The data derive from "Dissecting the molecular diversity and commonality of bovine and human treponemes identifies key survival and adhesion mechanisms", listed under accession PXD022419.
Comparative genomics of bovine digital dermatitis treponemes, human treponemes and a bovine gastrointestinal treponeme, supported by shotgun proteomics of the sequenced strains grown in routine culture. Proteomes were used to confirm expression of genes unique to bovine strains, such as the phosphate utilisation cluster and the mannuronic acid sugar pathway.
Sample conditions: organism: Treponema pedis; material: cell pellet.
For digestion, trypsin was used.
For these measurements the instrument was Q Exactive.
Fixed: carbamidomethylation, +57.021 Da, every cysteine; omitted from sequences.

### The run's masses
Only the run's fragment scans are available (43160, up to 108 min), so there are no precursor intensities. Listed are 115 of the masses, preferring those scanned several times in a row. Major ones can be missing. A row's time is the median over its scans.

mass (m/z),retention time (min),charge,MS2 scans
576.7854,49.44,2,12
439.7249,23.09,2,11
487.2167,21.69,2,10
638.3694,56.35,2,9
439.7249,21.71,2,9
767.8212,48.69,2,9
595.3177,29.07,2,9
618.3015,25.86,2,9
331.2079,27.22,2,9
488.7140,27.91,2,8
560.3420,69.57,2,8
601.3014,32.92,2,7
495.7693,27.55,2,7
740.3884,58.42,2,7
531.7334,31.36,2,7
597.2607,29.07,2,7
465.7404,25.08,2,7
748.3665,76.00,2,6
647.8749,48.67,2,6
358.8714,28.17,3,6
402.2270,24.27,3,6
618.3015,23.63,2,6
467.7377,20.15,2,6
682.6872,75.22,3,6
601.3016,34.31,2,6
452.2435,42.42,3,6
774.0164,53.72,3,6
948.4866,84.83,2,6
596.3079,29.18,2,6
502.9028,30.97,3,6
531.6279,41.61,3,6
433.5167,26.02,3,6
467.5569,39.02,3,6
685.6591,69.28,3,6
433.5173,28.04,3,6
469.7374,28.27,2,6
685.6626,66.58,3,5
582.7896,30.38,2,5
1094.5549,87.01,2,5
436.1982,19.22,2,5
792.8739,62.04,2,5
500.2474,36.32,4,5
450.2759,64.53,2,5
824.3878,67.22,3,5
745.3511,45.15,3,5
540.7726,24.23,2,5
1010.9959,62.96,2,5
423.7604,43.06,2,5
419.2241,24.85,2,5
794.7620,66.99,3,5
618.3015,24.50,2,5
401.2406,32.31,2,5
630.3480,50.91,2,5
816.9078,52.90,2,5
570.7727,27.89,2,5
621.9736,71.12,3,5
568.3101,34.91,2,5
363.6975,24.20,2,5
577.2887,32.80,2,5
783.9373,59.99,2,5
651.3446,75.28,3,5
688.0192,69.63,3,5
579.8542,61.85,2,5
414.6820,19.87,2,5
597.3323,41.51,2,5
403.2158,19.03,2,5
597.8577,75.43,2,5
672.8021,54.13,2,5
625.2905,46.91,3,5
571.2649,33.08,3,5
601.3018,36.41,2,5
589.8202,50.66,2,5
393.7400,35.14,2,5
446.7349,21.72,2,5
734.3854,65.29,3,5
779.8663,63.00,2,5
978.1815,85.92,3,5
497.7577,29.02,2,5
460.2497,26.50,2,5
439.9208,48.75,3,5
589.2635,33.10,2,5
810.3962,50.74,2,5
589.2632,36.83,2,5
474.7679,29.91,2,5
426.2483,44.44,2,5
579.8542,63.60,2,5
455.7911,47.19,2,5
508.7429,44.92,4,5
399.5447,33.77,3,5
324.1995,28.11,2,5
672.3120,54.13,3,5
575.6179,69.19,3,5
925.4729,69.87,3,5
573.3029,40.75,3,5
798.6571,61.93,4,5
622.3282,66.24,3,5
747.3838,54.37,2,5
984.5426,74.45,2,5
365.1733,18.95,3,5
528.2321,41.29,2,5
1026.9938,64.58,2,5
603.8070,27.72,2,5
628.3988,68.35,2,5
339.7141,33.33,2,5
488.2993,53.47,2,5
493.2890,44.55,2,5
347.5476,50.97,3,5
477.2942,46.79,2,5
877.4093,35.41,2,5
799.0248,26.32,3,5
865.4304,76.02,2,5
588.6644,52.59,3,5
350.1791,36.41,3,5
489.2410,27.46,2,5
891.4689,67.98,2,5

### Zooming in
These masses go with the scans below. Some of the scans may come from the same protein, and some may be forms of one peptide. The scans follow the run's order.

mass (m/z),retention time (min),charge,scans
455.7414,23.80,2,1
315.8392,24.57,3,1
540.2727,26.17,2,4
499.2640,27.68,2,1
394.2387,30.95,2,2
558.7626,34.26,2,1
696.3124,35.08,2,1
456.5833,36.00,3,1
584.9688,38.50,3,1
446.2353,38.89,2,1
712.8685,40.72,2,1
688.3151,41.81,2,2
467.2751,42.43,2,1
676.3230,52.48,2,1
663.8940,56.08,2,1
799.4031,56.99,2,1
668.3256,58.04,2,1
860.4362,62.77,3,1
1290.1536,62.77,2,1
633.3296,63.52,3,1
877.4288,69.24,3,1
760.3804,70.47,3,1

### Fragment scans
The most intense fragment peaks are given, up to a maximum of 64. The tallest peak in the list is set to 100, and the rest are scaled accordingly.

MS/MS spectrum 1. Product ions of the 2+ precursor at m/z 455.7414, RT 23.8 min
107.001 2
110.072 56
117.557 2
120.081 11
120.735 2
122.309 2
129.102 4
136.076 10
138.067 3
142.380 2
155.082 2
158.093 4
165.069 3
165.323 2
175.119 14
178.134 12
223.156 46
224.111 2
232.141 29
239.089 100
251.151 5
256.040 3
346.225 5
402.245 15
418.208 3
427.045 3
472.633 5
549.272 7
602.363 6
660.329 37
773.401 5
Plausible peptides:
1) HILEADGR, probability 99%
Source protein: Metallo-beta-lactamase (TPE_1734, S6A0J0, Treponema pedis)
Peak identities: 110.07 imm H; 158.09 y1-NH3; 175.12 y1; 223.16 a2; 232.14 y2; 251.15 b2; 346.23 b3-H2O; 418.21 y4; 660.33 y6; 773.40 y7

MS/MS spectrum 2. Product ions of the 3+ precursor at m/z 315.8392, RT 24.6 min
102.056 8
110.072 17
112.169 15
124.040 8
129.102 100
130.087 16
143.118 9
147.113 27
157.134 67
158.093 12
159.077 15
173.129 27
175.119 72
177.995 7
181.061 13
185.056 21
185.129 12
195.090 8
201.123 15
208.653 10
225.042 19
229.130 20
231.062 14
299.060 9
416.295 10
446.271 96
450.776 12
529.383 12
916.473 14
Plausible peptides:
1) DDDALLKR, probability 75%
Source protein: Large ribosomal subunit protein uL4 (rplD, S6A981, Treponema pedis), if the peptide is right
Peak identities: 158.09 y1-NH3; 175.12 y1; 208.65 y3++; 231.06 b2; 416.30 y3; 529.38 y4

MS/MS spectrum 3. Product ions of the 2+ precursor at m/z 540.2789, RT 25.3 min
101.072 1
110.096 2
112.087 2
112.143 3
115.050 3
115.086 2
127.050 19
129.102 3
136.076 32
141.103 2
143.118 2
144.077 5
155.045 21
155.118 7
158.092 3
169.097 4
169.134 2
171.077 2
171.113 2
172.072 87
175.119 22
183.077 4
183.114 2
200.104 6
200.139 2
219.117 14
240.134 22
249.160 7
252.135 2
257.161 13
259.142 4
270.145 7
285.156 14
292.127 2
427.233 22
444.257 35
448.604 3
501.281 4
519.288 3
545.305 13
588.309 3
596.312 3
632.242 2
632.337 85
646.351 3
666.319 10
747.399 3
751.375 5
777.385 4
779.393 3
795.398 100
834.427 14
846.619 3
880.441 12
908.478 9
Plausible peptides:
1) GNIYSTPATR, probability 99%
Source protein: Metallo-beta-lactamase (TPE_1734, S6A0J0, Treponema pedis)
Peak identities: 112.09 imm R-NH3; 136.08 imm Y; 141.10 int PA-CO; 144.08 a2; 155.05 b2-NH3; 158.09 y1-NH3; 169.10 int PA; 172.07 b2; 175.12 y1; 252.14 int TPA-H2O; 257.16 a3; 259.14 y2-NH3; 270.15 int TPA; 285.16 b3; 427.23 y4-NH3; 444.26 y4; 545.31 y5; 632.34 y6; 777.39 y7-H2O; 795.40 y7; 908.48 y8

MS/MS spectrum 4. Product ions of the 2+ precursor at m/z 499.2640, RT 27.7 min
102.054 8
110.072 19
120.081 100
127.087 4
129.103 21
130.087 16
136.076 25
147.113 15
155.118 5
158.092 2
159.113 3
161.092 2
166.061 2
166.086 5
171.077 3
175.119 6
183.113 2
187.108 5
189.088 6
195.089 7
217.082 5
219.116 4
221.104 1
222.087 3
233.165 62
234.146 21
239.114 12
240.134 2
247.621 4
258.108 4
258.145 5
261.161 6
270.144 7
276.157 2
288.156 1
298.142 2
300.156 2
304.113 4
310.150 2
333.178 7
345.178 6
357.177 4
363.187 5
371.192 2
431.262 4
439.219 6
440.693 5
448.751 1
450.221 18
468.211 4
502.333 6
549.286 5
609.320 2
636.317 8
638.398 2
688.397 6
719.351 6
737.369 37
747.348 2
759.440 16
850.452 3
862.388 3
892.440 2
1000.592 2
Plausible peptides:
1) FITSVSESK, probability 99%
Source protein: Metallo-beta-lactamase (TPE_1734, S6A0J0, Treponema pedis)
Peak identities: 102.05 imm E; 120.08 imm F; 129.10 y1-H2O; 130.09 y1-NH3; 147.11 y1; 159.11 int SV-CO; 161.09 int TS-CO; 171.08 int TS-H2O; 187.11 int SV; 189.09 int TS; 217.08 int SE; 233.17 a2; 234.15 y2; 261.16 b2; 270.14 int TSV-H2O; 288.16 int TSV; 304.11 int SES; 310.15 y6-NH3++; 345.18 y3-H2O; 363.19 y3; 450.22 y4; 549.29 y5; 636.32 y6; 719.35 y7-H2O; 737.37 y7; 850.45 y8

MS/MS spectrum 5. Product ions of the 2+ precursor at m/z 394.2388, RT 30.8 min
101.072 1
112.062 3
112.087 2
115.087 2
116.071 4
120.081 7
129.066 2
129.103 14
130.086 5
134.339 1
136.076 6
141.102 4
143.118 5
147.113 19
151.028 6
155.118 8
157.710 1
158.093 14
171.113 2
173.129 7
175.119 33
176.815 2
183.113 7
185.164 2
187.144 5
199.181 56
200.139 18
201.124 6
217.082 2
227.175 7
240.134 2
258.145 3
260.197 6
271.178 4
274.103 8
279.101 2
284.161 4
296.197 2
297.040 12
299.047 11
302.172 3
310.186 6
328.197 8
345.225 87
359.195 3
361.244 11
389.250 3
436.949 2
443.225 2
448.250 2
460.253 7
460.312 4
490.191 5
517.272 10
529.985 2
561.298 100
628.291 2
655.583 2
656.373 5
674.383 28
Plausible peptides:
1) IITDGLR, probability 85%
Source protein: TPM domain-containing protein (TPE_2494, S6A500, Treponema pedis)
Peak identities: 112.09 imm R-NH3; 143.12 int GL-CO; 158.09 y1-NH3; 171.11 int GL; 175.12 y1; 199.18 a2; 217.08 int TD; 227.18 b2; 271.18 y2-NH3; 274.10 int TDG; 328.20 y3-NH3; 345.23 y3; 443.23 y4-NH3; 460.25 y4; 561.30 y5; 656.37 y6-H2O; 674.38 y6

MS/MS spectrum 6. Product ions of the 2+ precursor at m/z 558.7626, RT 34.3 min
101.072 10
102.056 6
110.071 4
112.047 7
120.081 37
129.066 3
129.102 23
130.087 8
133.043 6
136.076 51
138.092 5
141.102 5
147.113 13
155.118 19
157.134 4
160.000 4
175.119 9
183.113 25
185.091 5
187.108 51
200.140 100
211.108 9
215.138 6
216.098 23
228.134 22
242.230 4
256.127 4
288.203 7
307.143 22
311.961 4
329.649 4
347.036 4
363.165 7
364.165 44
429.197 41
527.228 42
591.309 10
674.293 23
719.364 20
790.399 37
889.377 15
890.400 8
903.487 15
Plausible peptides:
1) NLSQFYGCK, probability 99%
Source protein: Large ribosomal subunit protein uL4 (rplD, S6A981, Treponema pedis)
Peak identities: 101.07 imm Q; 120.08 imm F; 129.10 y1-H2O; 130.09 y1-NH3; 133.04 imm C(cam); 136.08 imm Y; 147.11 y1; 200.14 a2; 211.11 b2-NH3; 216.10 int SQ; 228.13 b2; 307.14 y2; 363.17 int SQF; 364.17 y3; 527.23 y4; 674.29 y5

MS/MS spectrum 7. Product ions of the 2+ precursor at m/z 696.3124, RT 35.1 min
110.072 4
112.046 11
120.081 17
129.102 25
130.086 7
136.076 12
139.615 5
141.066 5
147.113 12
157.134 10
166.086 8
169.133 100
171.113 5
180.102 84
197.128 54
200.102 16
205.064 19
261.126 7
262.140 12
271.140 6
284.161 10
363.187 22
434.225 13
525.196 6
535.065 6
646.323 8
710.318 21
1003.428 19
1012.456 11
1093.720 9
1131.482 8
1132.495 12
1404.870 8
Plausible peptides:
1) LM[Oxidation]GASGDYFATDK, probability 99%
Source protein: Lipoprotein (TPE_1551, S6A431, Treponema pedis)
Peak identities: 120.08 imm F; 129.10 y1-H2O; 130.09 y1-NH3; 136.08 imm Y; 147.11 y1; 197.13 b2-CH4SO; 261.13 b2; 262.14 y2; 363.19 y3; 434.23 y4; 1003.43 y9; 1131.48 y11

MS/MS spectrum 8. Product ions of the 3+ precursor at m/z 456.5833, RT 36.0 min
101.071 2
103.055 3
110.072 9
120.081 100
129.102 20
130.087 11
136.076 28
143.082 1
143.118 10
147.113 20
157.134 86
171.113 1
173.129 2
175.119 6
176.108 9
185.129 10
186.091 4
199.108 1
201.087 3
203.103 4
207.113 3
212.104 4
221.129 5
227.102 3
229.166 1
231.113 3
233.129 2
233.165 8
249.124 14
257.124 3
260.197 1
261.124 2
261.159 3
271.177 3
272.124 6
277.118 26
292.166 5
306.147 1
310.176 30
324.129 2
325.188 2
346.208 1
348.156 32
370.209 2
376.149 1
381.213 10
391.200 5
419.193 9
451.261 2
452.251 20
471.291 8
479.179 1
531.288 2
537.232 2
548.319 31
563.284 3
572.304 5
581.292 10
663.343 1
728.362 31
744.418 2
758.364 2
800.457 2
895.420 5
Plausible peptides:
1) IFLVHGEPEAQK, probability 99%
Source protein: Metallo-beta-lactamase (TPE_1734, S6A0J0, Treponema pedis)
Peak identities: 101.07 imm Q; 110.07 imm H; 120.08 imm F; 129.10 y1-H2O; 130.09 y1-NH3; 147.11 y1; 233.17 a2; 261.16 b2; 324.13 int HGE; 346.21 y3; 572.30 y5; 758.36 y7; 895.42 y8
Another precursor seems to contribute: AIFEAAYK (2+), giving 185.13 b2; 310.18 y2; 381.21 y3; 452.25 y4; 581.29 y5; 728.36 y6

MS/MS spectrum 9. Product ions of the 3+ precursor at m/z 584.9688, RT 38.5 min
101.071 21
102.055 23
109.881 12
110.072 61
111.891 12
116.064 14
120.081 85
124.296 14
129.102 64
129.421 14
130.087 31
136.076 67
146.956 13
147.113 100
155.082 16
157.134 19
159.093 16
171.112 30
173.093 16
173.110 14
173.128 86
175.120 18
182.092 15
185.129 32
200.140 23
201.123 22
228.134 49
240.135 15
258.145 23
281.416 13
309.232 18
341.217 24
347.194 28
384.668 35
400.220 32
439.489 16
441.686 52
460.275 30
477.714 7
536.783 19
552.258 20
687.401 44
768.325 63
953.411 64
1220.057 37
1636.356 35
Plausible peptides:
1) RHEETDNALNILAEK, probability 99%
Source protein: Metallo-beta-lactamase (TPE_1734, S6A0J0, Treponema pedis)
Peak identities: 102.06 imm E; 110.07 imm H; 129.10 y1-H2O; 130.09 y1-NH3; 147.11 y1; 258.15 y2-H2O; 341.22 int LNI; 347.19 y3; 384.67 b6++; 441.69 b7++; 460.28 y4; 552.26 b4; 687.40 y6; 768.33 b6; 953.41 b8

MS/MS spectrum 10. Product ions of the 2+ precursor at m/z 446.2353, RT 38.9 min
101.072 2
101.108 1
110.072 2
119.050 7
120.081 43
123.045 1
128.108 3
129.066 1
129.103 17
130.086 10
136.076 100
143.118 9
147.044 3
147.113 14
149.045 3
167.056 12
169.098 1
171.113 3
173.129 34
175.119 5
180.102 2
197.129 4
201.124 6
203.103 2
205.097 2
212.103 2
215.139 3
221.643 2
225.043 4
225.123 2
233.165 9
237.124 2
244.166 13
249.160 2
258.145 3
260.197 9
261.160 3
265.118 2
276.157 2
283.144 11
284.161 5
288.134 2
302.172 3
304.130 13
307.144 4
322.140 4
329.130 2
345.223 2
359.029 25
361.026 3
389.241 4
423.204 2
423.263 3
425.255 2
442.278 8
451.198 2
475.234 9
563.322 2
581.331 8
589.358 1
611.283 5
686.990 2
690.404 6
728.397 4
Plausible peptides:
1) YFGTYLK, probability 80%
Source protein: Metallo-beta-lactamase (TPE_1734, S6A0J0, Treponema pedis), if the peptide is right
Peak identities: 101.11 imm K; 120.08 imm F; 129.10 y1-H2O; 130.09 y1-NH3; 136.08 imm Y; 147.11 y1; 205.10 int FG; 237.12 int TY-CO; 260.20 y2; 265.12 int TY; 283.14 a2; 304.13 int GTY-H2O; 322.14 int GTY; 423.26 y3; 451.20 b4-H2O; 563.32 y5-H2O; 581.33 y5; 728.40 y6
Another precursor seems to contribute: SITSILEK (2+), giving 201.12 b2; 276.16 y2; 302.17 b3; 389.24 y3; 589.36 y5; 690.40 y6

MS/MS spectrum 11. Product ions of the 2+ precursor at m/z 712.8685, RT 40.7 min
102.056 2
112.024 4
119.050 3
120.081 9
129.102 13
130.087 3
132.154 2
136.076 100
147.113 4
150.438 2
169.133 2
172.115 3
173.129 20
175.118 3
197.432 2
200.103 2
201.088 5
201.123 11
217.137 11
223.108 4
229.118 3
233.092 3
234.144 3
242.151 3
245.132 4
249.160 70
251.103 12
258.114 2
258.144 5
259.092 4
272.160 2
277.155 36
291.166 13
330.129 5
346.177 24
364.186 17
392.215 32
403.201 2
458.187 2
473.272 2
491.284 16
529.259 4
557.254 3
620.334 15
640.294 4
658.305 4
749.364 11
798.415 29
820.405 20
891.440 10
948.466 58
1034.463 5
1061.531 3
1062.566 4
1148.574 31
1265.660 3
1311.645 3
Plausible peptides:
1) IYSLGAAEEVTGSK, probability 99%
Source protein: Metallo-beta-lactamase (TPE_1734, S6A0J0, Treponema pedis)
Peak identities: 102.06 imm E; 129.10 y1-H2O; 130.09 y1-NH3; 136.08 imm Y; 147.11 y1; 173.13 int SL-CO; 200.10 int GAA; 201.09 int AE; 201.12 int SL; 223.11 int YS-CO; 229.12 int EV; 233.09 int YS-H2O; 234.14 y2; 242.15 int LGA; 249.16 a2; 251.10 int YS; 258.14 int SLG; 259.09 int EE; 277.16 b2; 291.17 y3; 330.13 int AEE; 346.18 b3-H2O; 364.19 b3; 392.22 y4; 473.27 y5-H2O; 491.28 y5; 620.33 y6; 749.36 y7; 820.41 y8; 891.44 y9; 948.47 y10; 1061.53 y11; 1148.57 y12; 1311.65 y13

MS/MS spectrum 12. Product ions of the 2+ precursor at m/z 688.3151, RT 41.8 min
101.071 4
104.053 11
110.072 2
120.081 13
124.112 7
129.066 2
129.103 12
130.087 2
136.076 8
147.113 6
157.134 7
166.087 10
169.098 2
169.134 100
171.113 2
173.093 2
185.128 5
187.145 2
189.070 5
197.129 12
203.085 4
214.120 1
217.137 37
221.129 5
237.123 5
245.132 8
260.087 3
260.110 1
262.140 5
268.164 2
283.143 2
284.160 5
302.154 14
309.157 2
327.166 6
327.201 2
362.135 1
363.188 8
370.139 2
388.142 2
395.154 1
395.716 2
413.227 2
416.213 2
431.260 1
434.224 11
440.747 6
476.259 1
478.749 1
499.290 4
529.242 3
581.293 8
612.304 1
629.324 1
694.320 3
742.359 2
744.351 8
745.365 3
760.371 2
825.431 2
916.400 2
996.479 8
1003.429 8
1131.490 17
Compared with scan 7, this peptide measures about 15.99 Da lighter. Recurring here: that scan's y1, y2, y3, y4, y9 and y11. Shifted by that mass: scan 7's b2 to 245.13.
Plausible peptides:
1) LMGASGDYFATDK, probability 99%
Source protein: Lipoprotein (TPE_1551, S6A431, Treponema pedis)
Peak identities: 104.05 imm M; 120.08 imm F; 129.10 y1-H2O; 130.09 y1-NH3; 136.08 imm Y; 147.11 y1; 217.14 a2; 245.13 b2; 260.09 int SGD; 262.14 y2; 302.15 b3; 363.19 y3; 416.21 y4-H2O; 434.22 y4; 581.29 y5; 744.35 y6; 916.40 y8; 1003.43 y9; 1131.49 y11

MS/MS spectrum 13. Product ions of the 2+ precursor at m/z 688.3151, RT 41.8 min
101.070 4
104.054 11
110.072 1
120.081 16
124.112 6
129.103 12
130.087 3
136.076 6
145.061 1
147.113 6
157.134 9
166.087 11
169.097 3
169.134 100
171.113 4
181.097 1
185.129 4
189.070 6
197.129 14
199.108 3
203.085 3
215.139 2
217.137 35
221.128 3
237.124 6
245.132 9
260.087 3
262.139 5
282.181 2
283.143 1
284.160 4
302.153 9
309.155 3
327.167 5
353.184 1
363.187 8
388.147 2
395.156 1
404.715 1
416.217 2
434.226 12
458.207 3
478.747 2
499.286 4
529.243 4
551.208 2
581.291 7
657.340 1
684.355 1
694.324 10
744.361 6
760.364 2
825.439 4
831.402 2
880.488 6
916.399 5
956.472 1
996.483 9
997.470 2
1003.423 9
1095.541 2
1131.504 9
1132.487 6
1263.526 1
The same precursor as scan 12 and at about the same time. Recurring here: that scan's y2, y3, y4, y5, y6, y8, y9 and y11.
Plausible peptides:
1) LMGASGDYFATDK, probability 99%
Source protein: Lipoprotein (TPE_1551, S6A431, Treponema pedis)
Peak identities: 104.05 imm M; 120.08 imm F; 129.10 y1-H2O; 130.09 y1-NH3; 136.08 imm Y; 147.11 y1; 217.14 a2; 245.13 b2; 260.09 int SGD; 262.14 y2; 302.15 b3; 363.19 y3; 416.22 y4-H2O; 434.23 y4; 581.29 y5; 744.36 y6; 916.40 y8; 1003.42 y9; 1131.50 y11

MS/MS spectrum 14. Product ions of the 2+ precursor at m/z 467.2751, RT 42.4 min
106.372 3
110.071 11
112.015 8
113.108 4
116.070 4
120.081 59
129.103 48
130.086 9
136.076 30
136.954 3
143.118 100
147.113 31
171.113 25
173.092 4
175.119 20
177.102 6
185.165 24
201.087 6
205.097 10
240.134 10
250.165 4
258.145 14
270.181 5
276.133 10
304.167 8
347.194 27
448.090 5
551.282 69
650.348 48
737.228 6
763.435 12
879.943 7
Plausible peptides:
1) GIIVGFAEK, probability 99%
Source protein: Lipoprotein (TPE_1551, S6A431, Treponema pedis)
Peak identities: 120.08 imm F; 129.10 y1-H2O; 130.09 y1-NH3; 143.12 a2; 147.11 y1; 171.11 b2; 173.09 int AE-CO; 177.10 int GF-CO; 201.09 int AE; 205.10 int GF; 258.15 y2-H2O; 270.18 int IVG; 276.13 int GFA; 304.17 int VGF; 347.19 y3; 551.28 y5; 650.35 y6; 763.44 y7

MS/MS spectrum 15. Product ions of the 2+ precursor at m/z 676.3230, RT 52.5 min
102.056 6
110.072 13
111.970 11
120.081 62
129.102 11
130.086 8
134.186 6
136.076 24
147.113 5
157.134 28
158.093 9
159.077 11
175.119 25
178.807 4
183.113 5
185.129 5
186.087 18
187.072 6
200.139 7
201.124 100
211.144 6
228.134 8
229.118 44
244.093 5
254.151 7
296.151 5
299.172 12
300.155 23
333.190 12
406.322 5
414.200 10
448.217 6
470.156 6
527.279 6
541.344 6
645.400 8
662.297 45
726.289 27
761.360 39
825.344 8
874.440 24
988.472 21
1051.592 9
Plausible peptides:
1) DIANLVM[Oxidation]MDSAR, probability 55%
2) DIANLVMM[Oxidation]DSAR, probability 40%
Localization is not certain.
Source protein: Metallo-beta-lactamase (TPE_1734, S6A0J0, Treponema pedis)
Peak identities (best match): 158.09 y1-NH3; 175.12 y1; 201.12 a2; 229.12 b2; 299.17 int IAN; 300.16 b3; 333.19 y3; 414.20 b4; 448.22 y4; 527.28 b5; 726.29 y6; 761.36 y7-CH4SO; 825.34 y7; 874.44 y8-CH4SO

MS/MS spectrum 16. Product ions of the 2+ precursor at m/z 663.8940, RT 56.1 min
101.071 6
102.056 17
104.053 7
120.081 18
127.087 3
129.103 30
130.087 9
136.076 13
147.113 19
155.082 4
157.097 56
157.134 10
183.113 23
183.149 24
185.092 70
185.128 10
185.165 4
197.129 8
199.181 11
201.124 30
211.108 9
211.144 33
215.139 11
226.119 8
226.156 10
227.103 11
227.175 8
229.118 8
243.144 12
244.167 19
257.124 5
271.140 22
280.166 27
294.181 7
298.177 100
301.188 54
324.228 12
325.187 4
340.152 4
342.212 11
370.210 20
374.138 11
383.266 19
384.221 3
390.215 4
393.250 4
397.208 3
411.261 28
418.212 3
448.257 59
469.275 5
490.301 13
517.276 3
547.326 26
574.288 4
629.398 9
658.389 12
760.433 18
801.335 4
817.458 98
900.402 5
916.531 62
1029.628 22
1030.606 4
Plausible peptides:
1) SPLLVGGGVVFGPK, probability 99%
Source protein: Large ribosomal subunit protein uL4 (rplD, S6A981, Treponema pedis)
Peak identities: 120.08 imm F; 127.09 int GP-CO; 129.10 y1-H2O; 130.09 y1-NH3; 147.11 y1; 155.08 int GP; 157.10 a2; 183.15 int PL-CO; 185.09 b2; 199.18 int LL-CO; 211.14 int PL; 226.16 y2-H2O; 227.18 int LL; 244.17 y2; 271.14 int VGGG; 280.17 b3-H2O; 298.18 b3; 301.19 y3; 324.23 int PLL; 383.27 a4; 393.25 b4-H2O; 411.26 b4; 448.26 y4; 547.33 y5; 760.43 y8; 817.46 y9; 916.53 y10

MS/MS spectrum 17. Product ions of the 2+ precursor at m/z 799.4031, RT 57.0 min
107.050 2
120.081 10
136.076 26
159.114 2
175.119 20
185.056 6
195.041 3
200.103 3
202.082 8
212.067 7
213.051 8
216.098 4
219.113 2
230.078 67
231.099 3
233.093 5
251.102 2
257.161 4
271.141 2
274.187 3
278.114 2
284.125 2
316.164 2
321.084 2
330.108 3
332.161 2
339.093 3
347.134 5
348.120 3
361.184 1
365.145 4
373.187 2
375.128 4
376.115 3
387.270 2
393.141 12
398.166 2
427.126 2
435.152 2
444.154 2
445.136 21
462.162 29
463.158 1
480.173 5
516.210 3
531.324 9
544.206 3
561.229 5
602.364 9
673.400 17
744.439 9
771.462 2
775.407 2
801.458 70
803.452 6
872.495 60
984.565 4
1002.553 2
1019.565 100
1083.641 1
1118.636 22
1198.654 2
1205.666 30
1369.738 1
Plausible peptides:
1) DNYSVFAGAAAGSLVR, probability 99%
Source protein: Lipoprotein (TPE_1551, S6A431, Treponema pedis)
Peak identities: 120.08 imm F; 136.08 imm Y; 175.12 y1; 200.10 int AGA; 202.08 a2; 212.07 b2-H2O; 213.05 b2-NH3; 216.10 int AGS; 219.11 int FA; 230.08 b2; 233.09 int YS-H2O; 251.10 int YS; 257.16 y2-NH3; 271.14 int AGAA; 274.19 y2; 278.11 int NY; 365.15 a3; 375.13 b3-H2O; 376.12 b3-NH3; 387.27 y3; 393.14 b3; 462.16 b4-H2O; 480.17 b4; 531.32 y5; 561.23 b5-H2O; 602.36 y6; 673.40 y7; 744.44 y8; 801.46 y9; 872.50 y10; 1019.57 y11; 1118.64 y12; 1205.67 y13

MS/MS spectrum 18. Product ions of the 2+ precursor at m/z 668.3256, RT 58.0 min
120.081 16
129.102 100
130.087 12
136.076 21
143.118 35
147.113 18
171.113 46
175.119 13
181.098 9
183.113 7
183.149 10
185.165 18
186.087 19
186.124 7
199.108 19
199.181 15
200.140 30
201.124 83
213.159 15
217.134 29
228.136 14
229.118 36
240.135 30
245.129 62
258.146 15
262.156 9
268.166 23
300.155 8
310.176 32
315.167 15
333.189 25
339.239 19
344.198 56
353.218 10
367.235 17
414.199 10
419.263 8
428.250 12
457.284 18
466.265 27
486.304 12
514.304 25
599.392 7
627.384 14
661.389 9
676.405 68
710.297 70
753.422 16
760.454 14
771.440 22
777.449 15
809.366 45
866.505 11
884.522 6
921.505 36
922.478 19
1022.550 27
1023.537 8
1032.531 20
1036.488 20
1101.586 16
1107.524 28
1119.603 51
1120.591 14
Plausible peptides:
1) DIANLVMMDSAR, probability 99%
Source protein: Metallo-beta-lactamase (TPE_1734, S6A0J0, Treponema pedis)
Peak identities: 175.12 y1; 201.12 a2; 229.12 b2; 300.16 b3; 333.19 y3; 344.20 int LVM; 414.20 b4; 710.30 y6; 809.37 y7; 1036.49 y9; 1107.52 y10
Another precursor seems to contribute: EKPFVLGLPTGSTPLGVYK (3+), giving 147.11 y1; 258.15 b2; 310.18 y2; 466.27 y4; 676.41 y6; 771.44 b7; 777.45 y7; 884.52 b8; 921.51 y9; 1022.55 y10; 1119.60 y11

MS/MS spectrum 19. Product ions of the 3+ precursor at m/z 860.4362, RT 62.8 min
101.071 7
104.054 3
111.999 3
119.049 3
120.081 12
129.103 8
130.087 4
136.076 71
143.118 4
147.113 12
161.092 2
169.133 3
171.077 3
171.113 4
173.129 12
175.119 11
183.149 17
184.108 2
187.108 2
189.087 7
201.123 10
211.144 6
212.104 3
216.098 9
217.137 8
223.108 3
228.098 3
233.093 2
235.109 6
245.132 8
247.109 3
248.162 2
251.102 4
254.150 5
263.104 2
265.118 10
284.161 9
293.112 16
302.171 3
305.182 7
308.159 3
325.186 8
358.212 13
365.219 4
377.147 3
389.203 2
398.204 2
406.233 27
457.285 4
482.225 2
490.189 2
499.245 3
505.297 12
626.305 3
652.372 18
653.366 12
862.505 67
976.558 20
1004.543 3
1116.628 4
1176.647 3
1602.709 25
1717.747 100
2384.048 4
Plausible peptides:
1) TSLSQYESVTGSYSLNPIFVTGTK, probability 99%
Source protein: Lipoprotein (TPE_1551, S6A431, Treponema pedis)
Peak identities: 101.07 imm Q; 120.08 imm F; 129.10 y1-H2O; 130.09 y1-NH3; 136.08 imm Y; 147.11 y1; 161.09 a2; 171.08 b2-H2O; 173.13 int SL-CO; 183.15 int PI-CO; 184.11 int NP-CO; 187.11 int SV; 189.09 b2; 201.12 int SL; 211.14 int PI; 212.10 int NP; 216.10 int SQ; 223.11 int SY-CO; 233.09 int SY-H2O; 248.16 y2; 251.10 int SY; 265.12 int YE-CO; 284.16 b3-H2O; 293.11 int YE; 302.17 b3; 305.18 y3; 325.19 int LNP; 358.21 int PIF; 389.20 b4; 406.23 y4; 457.29 int PIFV; 499.25 b5-H2O; 505.30 y5; 652.37 y6; 862.51 y8; 976.56 y9; 1176.65 y11

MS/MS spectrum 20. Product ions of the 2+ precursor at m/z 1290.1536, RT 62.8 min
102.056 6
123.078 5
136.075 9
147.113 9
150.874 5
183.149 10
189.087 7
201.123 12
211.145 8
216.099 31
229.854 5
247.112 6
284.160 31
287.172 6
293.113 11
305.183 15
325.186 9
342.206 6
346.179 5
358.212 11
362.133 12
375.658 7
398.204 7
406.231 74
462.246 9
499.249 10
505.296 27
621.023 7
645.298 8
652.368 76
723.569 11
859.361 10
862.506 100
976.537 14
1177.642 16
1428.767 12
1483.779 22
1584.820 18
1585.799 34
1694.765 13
The same neutral mass as scan 19, at another charge and at about the same time. Shared peaks include that scan's b2, y1, y3, y4, y5, y6, y8 and y9.
Plausible peptides:
1) TSLSQYESVTGSYSLNPIFVTGTK, probability 90%
Source protein: Lipoprotein (TPE_1551, S6A431, Treponema pedis)
Peak identities: 102.06 imm E; 136.08 imm Y; 147.11 y1; 183.15 int PI-CO; 189.09 b2; 201.12 int SL; 211.15 int PI; 216.10 int SQ; 284.16 b3-H2O; 287.17 y3-H2O; 293.11 int YE; 305.18 y3; 325.19 int LNP; 358.21 int PIF; 406.23 y4; 499.25 b5-H2O; 505.30 y5; 652.37 y6; 862.51 y8; 976.54 y9; 1483.78 y14; 1584.82 y15

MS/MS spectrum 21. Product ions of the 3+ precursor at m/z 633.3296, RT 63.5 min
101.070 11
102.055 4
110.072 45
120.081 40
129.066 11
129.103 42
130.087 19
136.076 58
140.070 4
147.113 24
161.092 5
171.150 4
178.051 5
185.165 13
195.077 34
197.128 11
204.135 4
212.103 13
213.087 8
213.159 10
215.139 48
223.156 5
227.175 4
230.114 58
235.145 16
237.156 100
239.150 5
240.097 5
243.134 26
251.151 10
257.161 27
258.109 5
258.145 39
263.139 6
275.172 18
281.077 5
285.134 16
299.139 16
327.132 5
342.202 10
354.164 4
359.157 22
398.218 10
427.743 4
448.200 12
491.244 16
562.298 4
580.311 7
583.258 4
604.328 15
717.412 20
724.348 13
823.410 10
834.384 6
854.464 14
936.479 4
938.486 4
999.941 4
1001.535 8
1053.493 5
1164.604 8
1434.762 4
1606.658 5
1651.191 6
Plausible peptides:
1) TQEIVYYFHLLTDQK, probability 99%
Source protein: Metallo-beta-lactamase (TPE_1734, S6A0J0, Treponema pedis)
Peak identities: 101.07 imm Q; 102.06 imm E; 110.07 imm H; 120.08 imm F; 129.10 y1-H2O; 130.09 y1-NH3; 136.08 imm Y; 147.11 y1; 185.17 int IV-CO; 197.13 int LT-H2O; 212.10 b2-H2O; 213.09 b2-NH3; 213.16 int IV; 215.14 int LT; 223.16 int HL-CO; 227.18 int LL; 230.11 b2; 235.15 int VY-CO; 240.10 int QE-H2O; 243.13 int EI; 251.15 int HL; 257.16 y2-H2O; 258.11 int QE; 258.15 y2-NH3; 263.14 int VY; 275.17 y2; 285.13 int FH; 299.14 int YY-CO; 327.13 int YY; 342.20 int EIV; 359.16 b3; 398.22 int FHL; 427.74 y7++; 448.20 int YFH; 491.24 y4; 604.33 y5; 717.41 y6; 854.46 y7; 1001.54 y8; 1164.60 y9

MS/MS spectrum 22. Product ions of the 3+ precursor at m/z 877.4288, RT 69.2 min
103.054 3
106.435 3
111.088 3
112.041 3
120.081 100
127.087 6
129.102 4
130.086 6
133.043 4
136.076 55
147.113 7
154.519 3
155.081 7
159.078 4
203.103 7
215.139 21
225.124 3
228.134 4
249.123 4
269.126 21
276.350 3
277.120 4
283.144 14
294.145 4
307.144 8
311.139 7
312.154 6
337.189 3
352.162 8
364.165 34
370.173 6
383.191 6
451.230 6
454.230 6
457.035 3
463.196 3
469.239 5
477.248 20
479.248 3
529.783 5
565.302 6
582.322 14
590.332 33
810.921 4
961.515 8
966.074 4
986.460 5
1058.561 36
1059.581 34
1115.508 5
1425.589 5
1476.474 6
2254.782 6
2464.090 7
Plausible peptides:
1) EISAAGPSCIFYFEPGNTVLIGCK, probability 90%
Source protein: Lipoprotein (TPE_1551, S6A431, Treponema pedis)
Peak identities: 120.08 imm F; 127.09 int GP-CO; 129.10 y1-H2O; 130.09 y1-NH3; 133.04 imm C(cam); 136.08 imm Y; 147.11 y1; 155.08 int GP; 159.08 int SA; 215.14 a2; 225.12 b2-H2O; 249.12 int FE-CO; 269.13 int PGN; 277.12 int FE; 283.14 int FY-CO; 307.14 y2; 311.14 int FY; 312.15 b3-H2O; 364.17 y3; 370.17 int PGNT; 383.19 b4-H2O; 454.23 b5-H2O; 469.24 int PGNTV; 477.25 y4; 529.78 y10++; 582.32 int PGNTVL; 590.33 y5; 961.52 y9; 986.46 b10; 1058.56 y10; 1115.51 b11-H2O

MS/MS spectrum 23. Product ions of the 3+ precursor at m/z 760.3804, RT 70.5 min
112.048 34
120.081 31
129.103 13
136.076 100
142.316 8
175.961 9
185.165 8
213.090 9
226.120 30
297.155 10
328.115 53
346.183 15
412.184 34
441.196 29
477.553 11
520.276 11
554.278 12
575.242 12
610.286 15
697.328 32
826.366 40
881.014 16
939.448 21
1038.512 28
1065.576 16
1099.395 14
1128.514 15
Plausible peptides:
1) DPDIIPQADYIVLESTYGNR, probability 99%
Source protein: Metallo-beta-lactamase (TPE_1734, S6A0J0, Treponema pedis)
Peak identities: 136.08 imm Y; 213.09 b2; 226.12 int PQ; 297.16 int PQA; 328.12 b3; 346.18 y3; 412.18 int PQAD; 441.20 b4; 554.28 b5; 575.24 int PQADY; 610.29 y5; 697.33 y6; 826.37 y7; 939.45 y8; 1038.51 y9; 1128.51 b10

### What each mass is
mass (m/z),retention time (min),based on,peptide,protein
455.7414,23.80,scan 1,HILEADGR,Metallo-beta-lactamase (S6A0J0)
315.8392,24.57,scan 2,DDDALLKR (uncertain),"rplD, if the peptide is right"
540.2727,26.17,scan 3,GNIYSTPATR,Metallo-beta-lactamase (S6A0J0)
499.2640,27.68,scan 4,FITSVSESK,Metallo-beta-lactamase (S6A0J0)
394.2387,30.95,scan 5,IITDGLR,TPM domain-containing protein (S6A500)
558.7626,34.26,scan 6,NLSQFYGCK,rplD
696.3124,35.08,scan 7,LM[Oxidation]GASGDYFATDK,Lipoprotein (S6A431)
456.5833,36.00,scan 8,IFLVHGEPEAQK,Metallo-beta-lactamase (S6A0J0)
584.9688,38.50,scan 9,RHEETDNALNILAEK,Metallo-beta-lactamase (S6A0J0)
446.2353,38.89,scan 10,YFGTYLK (uncertain),"Metallo-beta-lactamase (S6A0J0), if the peptide is right"
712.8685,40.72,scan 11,IYSLGAAEEVTGSK,Metallo-beta-lactamase (S6A0J0)
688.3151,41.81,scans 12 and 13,LMGASGDYFATDK,Lipoprotein (S6A431)
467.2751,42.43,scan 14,GIIVGFAEK,Lipoprotein (S6A431)
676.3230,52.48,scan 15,DIANLVM[Oxidation]MDSAR (site uncertain),Metallo-beta-lactamase (S6A0J0)
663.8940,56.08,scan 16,SPLLVGGGVVFGPK,rplD
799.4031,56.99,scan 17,DNYSVFAGAAAGSLVR,Lipoprotein (S6A431)
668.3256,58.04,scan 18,DIANLVMMDSAR,Metallo-beta-lactamase (S6A0J0)
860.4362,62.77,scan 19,TSLSQYESVTGSYSLNPIFVTGTK,Lipoprotein (S6A431)
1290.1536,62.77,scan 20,TSLSQYESVTGSYSLNPIFVTGTK,Lipoprotein (S6A431)
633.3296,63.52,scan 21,TQEIVYYFHLLTDQK,Metallo-beta-lactamase (S6A0J0)
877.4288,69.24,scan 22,EISAAGPSCIFYFEPGNTVLIGCK,Lipoprotein (S6A431)
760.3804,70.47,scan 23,DPDIIPQADYIVLESTYGNR,Metallo-beta-lactamase (S6A0J0)

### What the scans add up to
- Scans 1, 3, 4, 8, 9, 11, 15, 18, 21 and 23: 9 peptides of Metallo-beta-lactamase (TPE_1734, S6A0J0, Treponema pedis). These scans cover residues 5-26, 82-103, 202-236, 257-271, 322-330 and 433-444 of its 469 residues. Scan 10 may belong here too.
- Scans 6 and 16: 2 peptides of Large ribosomal subunit protein uL4 (rplD, S6A981, Treponema pedis). These scans cover residues 58-71 and 179-187 of its 190 residues. Scan 2 may belong here too.
- Scans 7, 12, 13, 14, 17, 19, 20 and 22: 5 peptides of Lipoprotein (TPE_1551, S6A431, Treponema pedis). These scans cover residues 45-53, 161-173, 226-249 and 281-320 of its 338 residues.